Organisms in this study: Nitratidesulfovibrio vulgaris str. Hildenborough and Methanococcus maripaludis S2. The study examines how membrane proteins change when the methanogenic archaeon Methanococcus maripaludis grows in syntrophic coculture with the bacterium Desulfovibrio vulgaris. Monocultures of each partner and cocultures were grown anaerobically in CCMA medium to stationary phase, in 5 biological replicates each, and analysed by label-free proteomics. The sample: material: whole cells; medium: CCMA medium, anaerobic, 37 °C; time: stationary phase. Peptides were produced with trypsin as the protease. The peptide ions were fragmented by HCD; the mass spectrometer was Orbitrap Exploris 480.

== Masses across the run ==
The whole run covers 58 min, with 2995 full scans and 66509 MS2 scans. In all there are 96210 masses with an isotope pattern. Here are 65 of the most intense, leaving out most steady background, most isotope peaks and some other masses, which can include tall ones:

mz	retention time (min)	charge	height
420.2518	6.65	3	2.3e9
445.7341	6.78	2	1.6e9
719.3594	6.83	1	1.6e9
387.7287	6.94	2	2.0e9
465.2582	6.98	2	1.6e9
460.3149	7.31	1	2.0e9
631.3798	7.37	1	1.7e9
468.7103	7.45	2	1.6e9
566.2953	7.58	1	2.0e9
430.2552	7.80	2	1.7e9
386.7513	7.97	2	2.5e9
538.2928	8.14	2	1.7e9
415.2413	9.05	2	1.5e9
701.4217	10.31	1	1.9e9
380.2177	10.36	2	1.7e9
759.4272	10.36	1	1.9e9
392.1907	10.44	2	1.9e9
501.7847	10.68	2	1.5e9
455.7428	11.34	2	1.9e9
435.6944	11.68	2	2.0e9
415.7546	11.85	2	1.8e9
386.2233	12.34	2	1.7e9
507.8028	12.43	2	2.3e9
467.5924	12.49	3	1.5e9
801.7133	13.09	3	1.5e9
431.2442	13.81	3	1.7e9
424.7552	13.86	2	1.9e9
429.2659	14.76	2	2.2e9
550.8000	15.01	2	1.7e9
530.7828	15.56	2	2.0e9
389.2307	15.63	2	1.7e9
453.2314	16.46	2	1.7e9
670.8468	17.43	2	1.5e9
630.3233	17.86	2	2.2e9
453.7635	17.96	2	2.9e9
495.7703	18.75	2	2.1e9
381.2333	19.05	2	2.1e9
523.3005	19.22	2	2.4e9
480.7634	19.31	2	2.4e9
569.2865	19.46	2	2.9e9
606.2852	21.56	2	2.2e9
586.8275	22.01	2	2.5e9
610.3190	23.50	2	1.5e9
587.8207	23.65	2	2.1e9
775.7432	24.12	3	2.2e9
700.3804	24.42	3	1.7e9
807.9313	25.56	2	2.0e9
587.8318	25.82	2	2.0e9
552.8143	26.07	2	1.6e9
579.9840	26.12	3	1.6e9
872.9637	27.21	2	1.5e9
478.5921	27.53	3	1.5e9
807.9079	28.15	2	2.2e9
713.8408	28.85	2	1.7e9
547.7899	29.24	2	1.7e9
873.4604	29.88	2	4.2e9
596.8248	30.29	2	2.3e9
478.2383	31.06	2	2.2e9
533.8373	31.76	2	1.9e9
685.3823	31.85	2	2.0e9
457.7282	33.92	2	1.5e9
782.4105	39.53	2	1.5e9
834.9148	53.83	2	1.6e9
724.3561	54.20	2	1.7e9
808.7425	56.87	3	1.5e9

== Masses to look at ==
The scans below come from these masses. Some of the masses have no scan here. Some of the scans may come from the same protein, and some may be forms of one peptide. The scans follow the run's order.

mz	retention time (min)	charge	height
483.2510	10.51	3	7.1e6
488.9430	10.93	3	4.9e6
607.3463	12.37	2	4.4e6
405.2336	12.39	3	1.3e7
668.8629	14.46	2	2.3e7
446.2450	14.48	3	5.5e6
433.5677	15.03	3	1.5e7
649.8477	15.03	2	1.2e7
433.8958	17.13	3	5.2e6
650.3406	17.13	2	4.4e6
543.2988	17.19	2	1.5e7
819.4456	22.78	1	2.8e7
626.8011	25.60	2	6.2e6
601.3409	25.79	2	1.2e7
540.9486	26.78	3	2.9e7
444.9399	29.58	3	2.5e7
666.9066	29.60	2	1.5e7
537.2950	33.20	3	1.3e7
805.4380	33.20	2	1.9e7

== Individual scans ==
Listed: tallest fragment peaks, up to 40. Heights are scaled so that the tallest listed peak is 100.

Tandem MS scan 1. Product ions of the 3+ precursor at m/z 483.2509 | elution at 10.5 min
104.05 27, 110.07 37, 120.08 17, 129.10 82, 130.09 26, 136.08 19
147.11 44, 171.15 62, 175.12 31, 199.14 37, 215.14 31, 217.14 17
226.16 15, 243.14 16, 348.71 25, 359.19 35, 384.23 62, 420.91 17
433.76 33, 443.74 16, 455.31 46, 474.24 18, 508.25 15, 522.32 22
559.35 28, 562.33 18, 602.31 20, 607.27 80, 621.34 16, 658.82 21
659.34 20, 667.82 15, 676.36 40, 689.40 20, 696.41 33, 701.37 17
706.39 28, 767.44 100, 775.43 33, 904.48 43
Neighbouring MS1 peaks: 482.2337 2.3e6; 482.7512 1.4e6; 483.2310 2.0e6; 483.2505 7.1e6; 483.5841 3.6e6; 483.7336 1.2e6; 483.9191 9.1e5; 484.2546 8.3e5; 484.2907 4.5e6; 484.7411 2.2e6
Fragment annotation: y(1) +K at 147.11 | y(6) at 676.36 | y(7) +V at 775.43 | y(8) +E at 904.48 | y(12)++ at 667.82 | b(2) +IE at 243.14 | y(1)-H2O at 129.10 | y(1)-NH3 at 130.09 | y(6)-NH3 at 659.34 | y(8)-H2O++ at 443.74 | y(12)-H2O++ at 658.82 | a(2) at 215.14 | ETK internal at 359.19
Best candidate: IEDSVEVNGETKK
Probability correct: 99%
Other contenders: none close
Source protein: Phosphoribosylformylglycinamidine cyclo-ligase (purM, Q6LXU3, Methanococcus maripaludis)

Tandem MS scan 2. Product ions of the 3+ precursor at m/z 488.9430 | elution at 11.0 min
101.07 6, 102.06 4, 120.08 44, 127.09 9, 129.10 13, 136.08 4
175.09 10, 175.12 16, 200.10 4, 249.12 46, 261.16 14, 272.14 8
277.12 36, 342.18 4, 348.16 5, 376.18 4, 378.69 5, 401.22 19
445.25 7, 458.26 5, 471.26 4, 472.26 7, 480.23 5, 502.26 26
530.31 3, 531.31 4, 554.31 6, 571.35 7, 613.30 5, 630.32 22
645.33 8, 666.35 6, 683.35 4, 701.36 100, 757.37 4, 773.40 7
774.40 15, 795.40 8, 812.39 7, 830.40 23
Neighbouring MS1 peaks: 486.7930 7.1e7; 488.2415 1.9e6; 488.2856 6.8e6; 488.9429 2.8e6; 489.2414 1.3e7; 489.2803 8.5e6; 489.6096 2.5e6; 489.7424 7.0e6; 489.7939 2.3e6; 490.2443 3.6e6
Fragment annotation: y(5) at 666.35 | y(6) +E at 795.40 | b(4) at 458.26 | b(5) +L at 571.35 | y(1)-H2O at 129.10 | imm E at 102.06 | imm Y at 136.08
Best candidate: KETVLVEYNNKK
Probability correct: 90%
Other contenders: none close
Source protein: Phosphoribosylformylglycinamidine cyclo-ligase (purM, Q6LXU3, Methanococcus maripaludis)
Probably mixed in: FEAQTPER, 2+, precursor 489.24. Ions: y(1) at 175.12 | b(2) at 277.12 | b(3) at 348.16 | y(3) at 401.22 | y(4) at 502.26 | y(5) at 630.32 | y(6) at 701.36 | y(7) at 830.40

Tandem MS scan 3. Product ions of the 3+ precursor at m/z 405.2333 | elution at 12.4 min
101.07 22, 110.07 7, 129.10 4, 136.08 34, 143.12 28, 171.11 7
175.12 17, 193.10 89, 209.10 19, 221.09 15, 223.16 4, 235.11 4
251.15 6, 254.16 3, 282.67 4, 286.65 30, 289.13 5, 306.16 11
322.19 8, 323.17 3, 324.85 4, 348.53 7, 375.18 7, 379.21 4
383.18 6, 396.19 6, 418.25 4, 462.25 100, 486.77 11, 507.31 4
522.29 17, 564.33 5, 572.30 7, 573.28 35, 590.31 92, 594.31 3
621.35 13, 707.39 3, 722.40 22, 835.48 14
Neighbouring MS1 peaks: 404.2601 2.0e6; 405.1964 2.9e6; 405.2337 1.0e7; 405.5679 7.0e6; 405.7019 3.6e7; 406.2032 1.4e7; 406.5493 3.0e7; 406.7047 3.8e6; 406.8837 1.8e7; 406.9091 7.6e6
Fragment annotation: y(4) at 507.31 | y(4)++ at 254.16 | y(5) +G at 564.33 | y(5)++ at 282.67 | y(6) +G at 621.35 | y(7) +T at 722.40 | y(8) +I at 835.48 | y(8)++ at 418.25 | y(9)++ +H at 486.77 | y(9)+++ at 324.85 | y(10)++ +A at 522.29 | b(2) +GL at 171.11 | b(4) +AH at 379.21 | b(8) at 707.39 | y(1)-H2O at 129.10 | a(2) at 143.12 | LAH internal at 322.19 | imm H at 110.07
Best candidate: GLAHITGGGFRK
Probability correct: 99%
Other contenders: none close
Source protein: Phosphoribosylformylglycinamidine cyclo-ligase (purM, Q6LXU3, Methanococcus maripaludis)

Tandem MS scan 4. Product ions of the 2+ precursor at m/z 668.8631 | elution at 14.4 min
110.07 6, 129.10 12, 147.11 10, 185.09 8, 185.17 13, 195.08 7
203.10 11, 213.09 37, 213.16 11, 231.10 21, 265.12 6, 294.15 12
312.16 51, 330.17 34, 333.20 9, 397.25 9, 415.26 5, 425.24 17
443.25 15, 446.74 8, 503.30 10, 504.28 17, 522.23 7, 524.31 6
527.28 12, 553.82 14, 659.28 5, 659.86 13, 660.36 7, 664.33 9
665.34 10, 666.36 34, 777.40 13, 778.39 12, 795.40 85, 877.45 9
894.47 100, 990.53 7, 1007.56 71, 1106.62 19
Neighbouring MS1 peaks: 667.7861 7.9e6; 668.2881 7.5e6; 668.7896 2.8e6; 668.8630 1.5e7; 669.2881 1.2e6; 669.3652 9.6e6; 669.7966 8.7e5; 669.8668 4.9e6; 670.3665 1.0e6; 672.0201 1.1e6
Against scan 2, the neutral mass is about 128.10 Da lighter. Shared peaks include that scan's y(5) and y(6). Shifted by that mass: that scan's b(4) to 330.17 (b(3) here), b(5) to 443.25 (b(4) here).
Fragment annotation: y(1) +K at 147.11 | y(4) +NNK at 503.30 | y(5) +Y at 666.36 | y(6) +E at 795.40 | y(7) +V at 894.47 | y(8) +L at 1007.56 | y(8)++ at 504.28 | y(9) +V at 1106.62 | y(9)++ at 553.82 | b(2) +ET at 231.10 | b(3) +V at 330.17 | b(4) +L at 443.25 | y(1)-H2O at 129.10 | y(6)-H2O at 777.40 | y(7)-NH3 at 877.45 | y(8)-NH3 at 990.53 | b(2)-H2O at 213.09 | b(3)-H2O at 312.16 | b(4)-H2O at 425.24 | b(5)-H2O at 524.31 | a(2) at 203.10 | a(4) at 415.26 | VL-CO internal at 185.17 | VL internal at 213.16
Best candidate: ETVLVEYNNKK
Probability correct: 99%
Other contenders: none close
Source protein: Phosphoribosylformylglycinamidine cyclo-ligase (purM, Q6LXU3, Methanococcus maripaludis)

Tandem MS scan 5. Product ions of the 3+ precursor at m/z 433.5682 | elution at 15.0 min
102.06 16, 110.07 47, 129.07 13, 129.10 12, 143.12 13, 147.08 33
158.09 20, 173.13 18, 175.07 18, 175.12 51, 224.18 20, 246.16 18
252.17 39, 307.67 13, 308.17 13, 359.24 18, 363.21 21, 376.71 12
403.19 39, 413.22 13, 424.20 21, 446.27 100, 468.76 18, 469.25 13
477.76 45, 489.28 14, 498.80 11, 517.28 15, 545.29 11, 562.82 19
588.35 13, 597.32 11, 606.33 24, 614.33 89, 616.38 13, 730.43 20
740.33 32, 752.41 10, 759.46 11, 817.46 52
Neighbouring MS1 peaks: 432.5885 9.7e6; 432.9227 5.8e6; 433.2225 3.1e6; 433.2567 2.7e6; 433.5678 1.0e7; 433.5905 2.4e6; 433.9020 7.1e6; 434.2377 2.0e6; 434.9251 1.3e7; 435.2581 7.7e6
Fragment annotation: y(1) +R at 175.12 | y(2) +A at 246.16 | y(3) +L at 359.24 | y(4) +S at 446.27 | y(6) +GL at 616.38 | y(7) +N at 730.43 | y(8) +S at 817.46 | y(9)++ +H at 477.76 | y(11)++ +GI at 562.82 | y(12)++ +S at 606.33 | b(2) +SS at 175.07 | b(8) at 740.33 | y(1)-NH3 at 158.09 | y(9)-H2O++ at 468.76 | y(9)-NH3++ at 469.25 | y(12)-H2O++ at 597.32 | a(2) at 147.08 | GIH internal at 308.17 | imm H at 110.07
Best candidate: SSGIHSNGLSLAR
Probability correct: 99%
Other contenders: none close
Source protein: Phosphoribosylformylglycinamidine cyclo-ligase (purM, Q6LXU3, Methanococcus maripaludis)

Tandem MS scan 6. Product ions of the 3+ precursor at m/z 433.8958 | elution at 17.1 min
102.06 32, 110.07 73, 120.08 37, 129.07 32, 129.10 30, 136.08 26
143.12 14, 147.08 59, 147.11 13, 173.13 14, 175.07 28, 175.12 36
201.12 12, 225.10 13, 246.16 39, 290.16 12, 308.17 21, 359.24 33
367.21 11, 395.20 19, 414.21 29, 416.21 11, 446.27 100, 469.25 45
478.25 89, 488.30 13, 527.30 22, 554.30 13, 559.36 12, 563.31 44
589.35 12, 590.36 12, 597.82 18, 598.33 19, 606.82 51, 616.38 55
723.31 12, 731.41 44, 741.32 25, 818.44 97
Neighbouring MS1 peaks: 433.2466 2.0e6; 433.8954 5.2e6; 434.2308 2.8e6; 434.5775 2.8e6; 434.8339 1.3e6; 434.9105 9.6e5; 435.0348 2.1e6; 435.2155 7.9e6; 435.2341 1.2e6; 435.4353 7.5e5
Against scan 5, the neutral mass is about 0.98 Da heavier. Shared peaks include that scan's b(2), y(1), y(2), y(3), y(4) and y(6). Shifted by that mass, divided by the ion's charge: that scan's b(8) to 741.32, y(7) to 731.41, y(8) to 818.44, y(9)++ to 478.25, y(11)++ to 563.31.
Fragment annotation: y(1) +R at 175.12 | y(2) +A at 246.16 | y(3) +L at 359.24 | y(4) +S at 446.27 | y(5) +L at 559.36 | y(6) +G at 616.38 | y(7) +N[+0.9840] at 731.41 | y(8) +S at 818.44 | y(9)++ +H at 478.25 | y(11)++ +GI at 563.31 | y(12)++ +S at 606.82 | b(2) +SS at 175.07 | b(8) at 741.32 | y(9)-H2O++ at 469.25 | y(11)-H2O++ at 554.30 | y(12)-H2O++ at 597.82 | b(8)-H2O at 723.31 | a(2) at 147.08 | LS-CO internal at 173.13 | LS internal at 201.12 | HS internal at 225.10 | GIH internal at 308.17 | SGIH internal at 395.20 | imm H at 110.07
Best candidate: SSGIHSN[+0.9840]GLSLAR
Probability correct: 99%
Other contenders: none close
Source protein: Phosphoribosylformylglycinamidine cyclo-ligase (purM, Q6LXU3, Methanococcus maripaludis)

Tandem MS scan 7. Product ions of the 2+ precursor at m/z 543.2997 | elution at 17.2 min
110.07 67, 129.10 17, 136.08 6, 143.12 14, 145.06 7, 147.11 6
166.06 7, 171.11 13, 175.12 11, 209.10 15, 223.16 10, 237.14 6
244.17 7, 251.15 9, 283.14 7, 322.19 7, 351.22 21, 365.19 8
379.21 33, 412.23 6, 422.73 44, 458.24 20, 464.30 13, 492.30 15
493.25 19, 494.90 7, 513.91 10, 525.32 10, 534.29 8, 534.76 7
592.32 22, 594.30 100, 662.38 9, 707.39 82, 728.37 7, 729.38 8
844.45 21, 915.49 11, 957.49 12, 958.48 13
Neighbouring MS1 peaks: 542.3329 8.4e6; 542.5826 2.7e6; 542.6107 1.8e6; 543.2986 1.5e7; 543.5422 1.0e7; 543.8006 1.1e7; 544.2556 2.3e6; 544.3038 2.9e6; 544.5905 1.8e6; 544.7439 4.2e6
Relative to scan 3, the neutral mass is about 128.09 Da lighter. Recurring here: that scan's b(2), b(4) and b(8). Moved by the same mass, divided by the ion's charge: that scan's y(6) to 493.25 (y(5) here), y(7) to 594.30 (y(6) here), y(9)++ to 422.73 (y(8)++ here), y(10)++ to 458.24 (y(9)++ here).
Fragment annotation: y(1) +R at 175.12 | y(2) +F at 322.19 | y(5) +GGG at 493.25 | y(6) +T at 594.30 | y(8) +HI at 844.45 | y(8)++ at 422.73 | y(9) +A at 915.49 | y(9)++ at 458.24 | b(2) +GL at 171.11 | b(4) +AH at 379.21 | b(5) +I at 492.30 | b(8) +TGG at 707.39 | a(2) at 143.12 | a(4) at 351.22 | a(5) at 464.30 | precursor-H2O++ at 534.29 | AH internal at 209.10 | HI-CO internal at 223.16 | HI internal at 251.15 | imm H at 110.07
Best candidate: GLAHITGGGFR
Probability correct: 99%
Other contenders: none close
Source protein: Phosphoribosylformylglycinamidine cyclo-ligase (purM, Q6LXU3, Methanococcus maripaludis)

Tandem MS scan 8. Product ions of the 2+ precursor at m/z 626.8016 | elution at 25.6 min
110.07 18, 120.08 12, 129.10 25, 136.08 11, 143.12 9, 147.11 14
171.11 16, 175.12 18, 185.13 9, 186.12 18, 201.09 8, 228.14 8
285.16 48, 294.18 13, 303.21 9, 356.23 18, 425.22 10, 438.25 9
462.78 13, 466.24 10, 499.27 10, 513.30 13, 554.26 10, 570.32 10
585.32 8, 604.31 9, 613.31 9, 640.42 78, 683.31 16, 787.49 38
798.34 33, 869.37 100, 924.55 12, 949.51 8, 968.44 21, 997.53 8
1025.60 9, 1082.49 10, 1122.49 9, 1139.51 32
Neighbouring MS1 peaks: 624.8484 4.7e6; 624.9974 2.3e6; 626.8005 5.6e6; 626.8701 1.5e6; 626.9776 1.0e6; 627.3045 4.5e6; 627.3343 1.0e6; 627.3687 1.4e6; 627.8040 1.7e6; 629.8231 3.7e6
Fragment annotation: y(1) +K at 147.11 | y(2) +F at 294.18 | y(3) +M at 425.22 | y(4) +E at 554.26 | y(5) +E at 683.31 | y(6) +D at 798.34 | y(7) +A at 869.37 | y(8) +V at 968.44 | y(9) +N at 1082.49 | y(10) +G at 1139.51 | b(2) +LG at 171.11 | b(3) +N at 285.16 | y(1)-H2O at 129.10 | y(10)-NH3 at 1122.49 | a(2) at 143.12 | imm F at 120.08
Best candidate: LGNVADEEMFK
Probability correct: 99%
Other contenders: none close
Source protein: Phosphoribosylformylglycinamidine cyclo-ligase (purM, Q6LXU3, Methanococcus maripaludis)

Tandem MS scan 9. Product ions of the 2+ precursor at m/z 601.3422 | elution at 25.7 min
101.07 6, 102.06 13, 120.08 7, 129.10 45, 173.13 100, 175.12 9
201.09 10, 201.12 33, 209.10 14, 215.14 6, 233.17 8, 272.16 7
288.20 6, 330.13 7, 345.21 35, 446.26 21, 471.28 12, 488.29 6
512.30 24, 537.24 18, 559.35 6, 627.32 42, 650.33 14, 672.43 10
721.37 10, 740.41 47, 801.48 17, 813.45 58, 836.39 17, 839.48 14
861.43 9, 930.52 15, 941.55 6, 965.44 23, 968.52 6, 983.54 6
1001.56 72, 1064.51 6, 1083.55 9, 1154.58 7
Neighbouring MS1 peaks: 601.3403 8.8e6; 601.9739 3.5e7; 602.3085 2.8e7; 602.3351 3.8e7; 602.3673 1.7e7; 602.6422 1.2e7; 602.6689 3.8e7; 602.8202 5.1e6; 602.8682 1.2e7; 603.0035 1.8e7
Fragment annotation: y(3) +PTK at 345.21 | y(4) +T at 446.26 | y(5) +L at 559.35 | y(6) +L at 672.43 | y(7) +E at 801.48 | y(8) +E at 930.52 | y(9) +A at 1001.56 | b(2) +TV at 201.12 | b(3) +A at 272.16 | y(1)-H2O at 129.10 | y(9)-H2O at 983.54 | a(2) at 173.13 | AE internal at 201.09 | LT internal at 215.14 | AEE internal at 330.13 | imm E at 102.06
Best candidate: TVAEELLTPTK
Probability correct: 99%
Other contenders: none close
Source protein: Phosphoribosylformylglycinamidine cyclo-ligase (purM, Q6LXU3, Methanococcus maripaludis)
Probably mixed in: AHAQELADEVIDSHIR, 3+, precursor 601.97. Ions: y(1) at 175.12 | b(2) at 209.10 | y(2) at 288.20 | y(4) at 512.30 | b(5) at 537.24 | y(5) at 627.32 | b(6) at 650.33 | b(7) at 721.37 | y(6) at 740.41 | b(8) at 836.39 | y(7) at 839.48 | b(9) at 965.44 | y(8) at 968.52 | b(10) at 1064.51 | y(9) at 1083.55 | y(10) at 1154.58

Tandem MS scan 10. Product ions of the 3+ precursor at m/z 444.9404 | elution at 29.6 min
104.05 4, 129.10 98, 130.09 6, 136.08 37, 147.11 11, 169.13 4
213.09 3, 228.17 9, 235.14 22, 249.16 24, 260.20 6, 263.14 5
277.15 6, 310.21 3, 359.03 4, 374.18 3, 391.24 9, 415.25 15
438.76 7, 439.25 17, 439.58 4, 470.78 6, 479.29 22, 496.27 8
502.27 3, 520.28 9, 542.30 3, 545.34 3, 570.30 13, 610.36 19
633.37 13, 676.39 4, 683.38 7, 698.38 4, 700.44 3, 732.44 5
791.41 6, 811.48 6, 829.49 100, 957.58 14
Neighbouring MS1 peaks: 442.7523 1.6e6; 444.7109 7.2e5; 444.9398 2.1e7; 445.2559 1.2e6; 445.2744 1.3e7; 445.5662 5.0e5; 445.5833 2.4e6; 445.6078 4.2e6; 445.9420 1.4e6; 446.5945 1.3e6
Fragment annotation: y(1) +K at 147.11 | y(2) +I at 260.20 | y(3) +M at 391.24 | y(4) +E at 520.28 | y(5) +L at 633.37 | y(6) +V at 732.44 | y(7) +P at 829.49 | y(7)++ at 415.25 | y(8) +K at 957.58 | y(8)++ at 479.29 | y(10)++ +YV at 610.36 | b(2) +IY at 277.15 | b(6) at 700.44 | y(1)-H2O at 129.10 | y(1)-NH3 at 130.09 | y(4)-H2O at 502.27 | y(7)-H2O at 811.48 | y(8)-NH3++ at 470.78 | a(2) at 249.16 | VK internal at 228.17 | YV-CO internal at 235.14 | YV internal at 263.14 | PVL internal at 310.21 | LEM internal at 374.18 | PVLEM internal at 570.30 | PVLEMI internal at 683.38 | imm M at 104.05 | imm Y at 136.08
Best candidate: IYVKPVLEMIK
Probability correct: 99%
Other contenders: none close
Source protein: Phosphoribosylformylglycinamidine cyclo-ligase (purM, Q6LXU3, Methanococcus maripaludis)

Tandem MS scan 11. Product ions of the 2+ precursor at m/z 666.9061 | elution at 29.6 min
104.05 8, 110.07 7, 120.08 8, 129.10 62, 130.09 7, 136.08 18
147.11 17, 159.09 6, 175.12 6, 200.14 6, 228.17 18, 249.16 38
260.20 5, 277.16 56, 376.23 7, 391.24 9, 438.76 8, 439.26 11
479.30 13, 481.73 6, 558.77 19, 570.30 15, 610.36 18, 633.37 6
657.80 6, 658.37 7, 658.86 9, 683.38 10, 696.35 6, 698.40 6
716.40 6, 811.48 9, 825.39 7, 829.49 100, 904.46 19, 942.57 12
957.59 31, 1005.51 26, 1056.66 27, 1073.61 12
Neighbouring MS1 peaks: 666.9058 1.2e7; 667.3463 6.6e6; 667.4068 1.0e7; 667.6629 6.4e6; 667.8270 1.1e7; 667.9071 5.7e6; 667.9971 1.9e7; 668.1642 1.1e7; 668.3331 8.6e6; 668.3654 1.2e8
The same neutral mass as scan 10, at another charge and at about the same time. The peaks in common include that scan's y(1), y(2), y(3), y(5), y(7), y(8), y(8)++ and y(10)++.
Fragment annotation: y(1) +K at 147.11 | y(2) +I at 260.20 | y(3) +M at 391.24 | y(5) +LE at 633.37 | y(7) +PV at 829.49 | y(8) +K at 957.59 | y(8)++ at 479.30 | y(9) +V at 1056.66 | y(10)++ +Y at 610.36 | b(2) +IY at 277.16 | b(3) +V at 376.23 | b(8) at 942.57 | b(9) +M at 1073.61 | y(1)-H2O at 129.10 | y(1)-NH3 at 130.09 | y(7)-H2O at 811.48 | a(2) at 249.16 | VK internal at 228.17 | PVLE internal at 439.26 | PVLEM internal at 570.30 | PVLEMI internal at 683.38 | imm M at 104.05 | imm Y at 136.08
Best candidate: IYVKPVLEMIK
Probability correct: 99%
Other contenders: none close
Source protein: Phosphoribosylformylglycinamidine cyclo-ligase (purM, Q6LXU3, Methanococcus maripaludis)

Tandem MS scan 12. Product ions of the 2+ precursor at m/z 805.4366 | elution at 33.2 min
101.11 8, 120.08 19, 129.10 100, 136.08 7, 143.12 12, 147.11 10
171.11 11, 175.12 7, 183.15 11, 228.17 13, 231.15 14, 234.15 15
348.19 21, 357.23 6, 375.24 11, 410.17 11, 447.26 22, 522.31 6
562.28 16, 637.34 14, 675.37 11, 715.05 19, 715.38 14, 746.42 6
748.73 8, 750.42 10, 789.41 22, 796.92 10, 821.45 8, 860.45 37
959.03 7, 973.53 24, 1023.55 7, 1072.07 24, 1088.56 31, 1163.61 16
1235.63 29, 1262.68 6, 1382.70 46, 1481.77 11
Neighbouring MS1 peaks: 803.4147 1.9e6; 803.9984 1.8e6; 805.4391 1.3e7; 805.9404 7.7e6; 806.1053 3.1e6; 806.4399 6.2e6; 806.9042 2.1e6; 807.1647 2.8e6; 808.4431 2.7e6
Fragment annotation: y(1) +K at 147.11 | y(2) +S at 234.15 | y(3) +N at 348.19 | y(4) +V at 447.26 | y(5) +D at 562.28 | y(6) +L at 675.37 | y(7) +N at 789.41 | y(8) +A at 860.45 | y(9) +I at 973.53 | y(10) +D at 1088.56 | y(11) +F at 1235.63 | y(12) +F at 1382.70 | y(13) +V at 1481.77 | b(2) +KV at 228.17 | b(3) +F at 375.24 | b(4) +F at 522.31 | b(5) +D at 637.34 | b(6) +I at 750.42 | b(10) at 1163.61 | b(11) +V at 1262.68 | y(1)-H2O at 129.10 | b(3)-H2O at 357.23 | a(1) at 101.11 | precursor-NH3++ at 796.92 | FFD internal at 410.17 | imm F at 120.08
Best candidate: KVFFDIANLDVNSK
Probability correct: 99%
Other contenders: none close
Source protein: Phosphoribosylformylglycinamidine cyclo-ligase (purM, Q6LXU3, Methanococcus maripaludis)

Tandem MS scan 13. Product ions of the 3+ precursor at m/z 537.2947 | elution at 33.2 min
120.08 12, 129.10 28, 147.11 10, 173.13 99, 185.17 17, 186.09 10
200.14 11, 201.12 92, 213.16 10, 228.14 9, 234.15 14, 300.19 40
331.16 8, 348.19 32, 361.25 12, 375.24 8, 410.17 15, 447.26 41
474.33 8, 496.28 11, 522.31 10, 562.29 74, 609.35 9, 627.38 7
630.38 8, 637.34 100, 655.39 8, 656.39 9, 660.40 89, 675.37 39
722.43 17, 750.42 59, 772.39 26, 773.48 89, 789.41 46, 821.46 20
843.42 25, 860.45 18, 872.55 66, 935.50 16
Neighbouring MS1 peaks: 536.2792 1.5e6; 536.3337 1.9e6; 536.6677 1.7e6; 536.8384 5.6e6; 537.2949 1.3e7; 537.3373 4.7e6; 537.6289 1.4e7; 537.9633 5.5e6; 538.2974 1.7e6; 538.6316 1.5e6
Same neutral mass as scan 12, in a different charge state and at about the same time. The peaks in common include that scan's y(1), y(2), y(3), y(4), y(5), y(6), y(7) and y(8).
Fragment annotation: y(1) +K at 147.11 | y(2) +S at 234.15 | y(3) +N at 348.19 | y(4) +V at 447.26 | y(5) +D at 562.29 | y(6) +L at 675.37 | y(7) +N at 789.41 | y(8) +A at 860.45 | b(3) +KVF at 375.24 | b(4) +F at 522.31 | b(5) +D at 637.34 | b(6) +I at 750.42 | b(7) +A at 821.46 | b(8) +N at 935.50 | y(1)-H2O at 129.10 | y(3)-NH3 at 331.16 | y(7)-NH3 at 772.39 | y(8)-NH3 at 843.42 | a(6) at 722.43 | AN internal at 186.09 | NL-CO internal at 200.14 | NL internal at 228.14 | FFD internal at 410.17 | imm F at 120.08
Best candidate: KVFFDIANLDVNSK
Probability correct: 99%
Other contenders: none close
Source protein: Phosphoribosylformylglycinamidine cyclo-ligase (purM, Q6LXU3, Methanococcus maripaludis)
Probably mixed in: SLVLGEITIK, 2+, precursor 536.84. Ions: b(2) at 201.12 | b(3) at 300.19 | y(3) at 361.25 | y(4) at 474.33 | y(6) at 660.40 | y(7) at 773.48 | y(8) at 872.55

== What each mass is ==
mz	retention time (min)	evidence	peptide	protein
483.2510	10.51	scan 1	IEDSVEVNGETKK	purM
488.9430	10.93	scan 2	KETVLVEYNNKK	purM
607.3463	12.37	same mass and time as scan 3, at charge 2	GLAHITGGGFRK	purM
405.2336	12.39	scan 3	GLAHITGGGFRK	purM
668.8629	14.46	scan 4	ETVLVEYNNKK	purM
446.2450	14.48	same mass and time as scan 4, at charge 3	ETVLVEYNNKK	purM
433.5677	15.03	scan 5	SSGIHSNGLSLAR	purM
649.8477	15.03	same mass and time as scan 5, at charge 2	SSGIHSNGLSLAR	purM
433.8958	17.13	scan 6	SSGIHSN[+0.9840]GLSLAR	purM
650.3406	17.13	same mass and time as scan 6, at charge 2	SSGIHSN[+0.9840]GLSLAR	purM
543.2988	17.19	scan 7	GLAHITGGGFR	purM
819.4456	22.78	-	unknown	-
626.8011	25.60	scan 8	LGNVADEEMFK	purM
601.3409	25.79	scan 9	TVAEELLTPTK	purM
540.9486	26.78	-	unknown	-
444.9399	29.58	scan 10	IYVKPVLEMIK	purM
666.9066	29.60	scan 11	IYVKPVLEMIK	purM
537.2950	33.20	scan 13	KVFFDIANLDVNSK	purM
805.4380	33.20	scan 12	KVFFDIANLDVNSK	purM

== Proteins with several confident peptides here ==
- Scans 1, 2, 3, 4, 5, 6, 7, 8, 9, 10, 11, 12 and 13: 10 peptides of Phosphoribosylformylglycinamidine cyclo-ligase (purM, Q6LXU3, Methanococcus maripaludis). These scans cover residues 177-203, 209-230, 236-247, 275-285 and 322-345 of its 349 residues.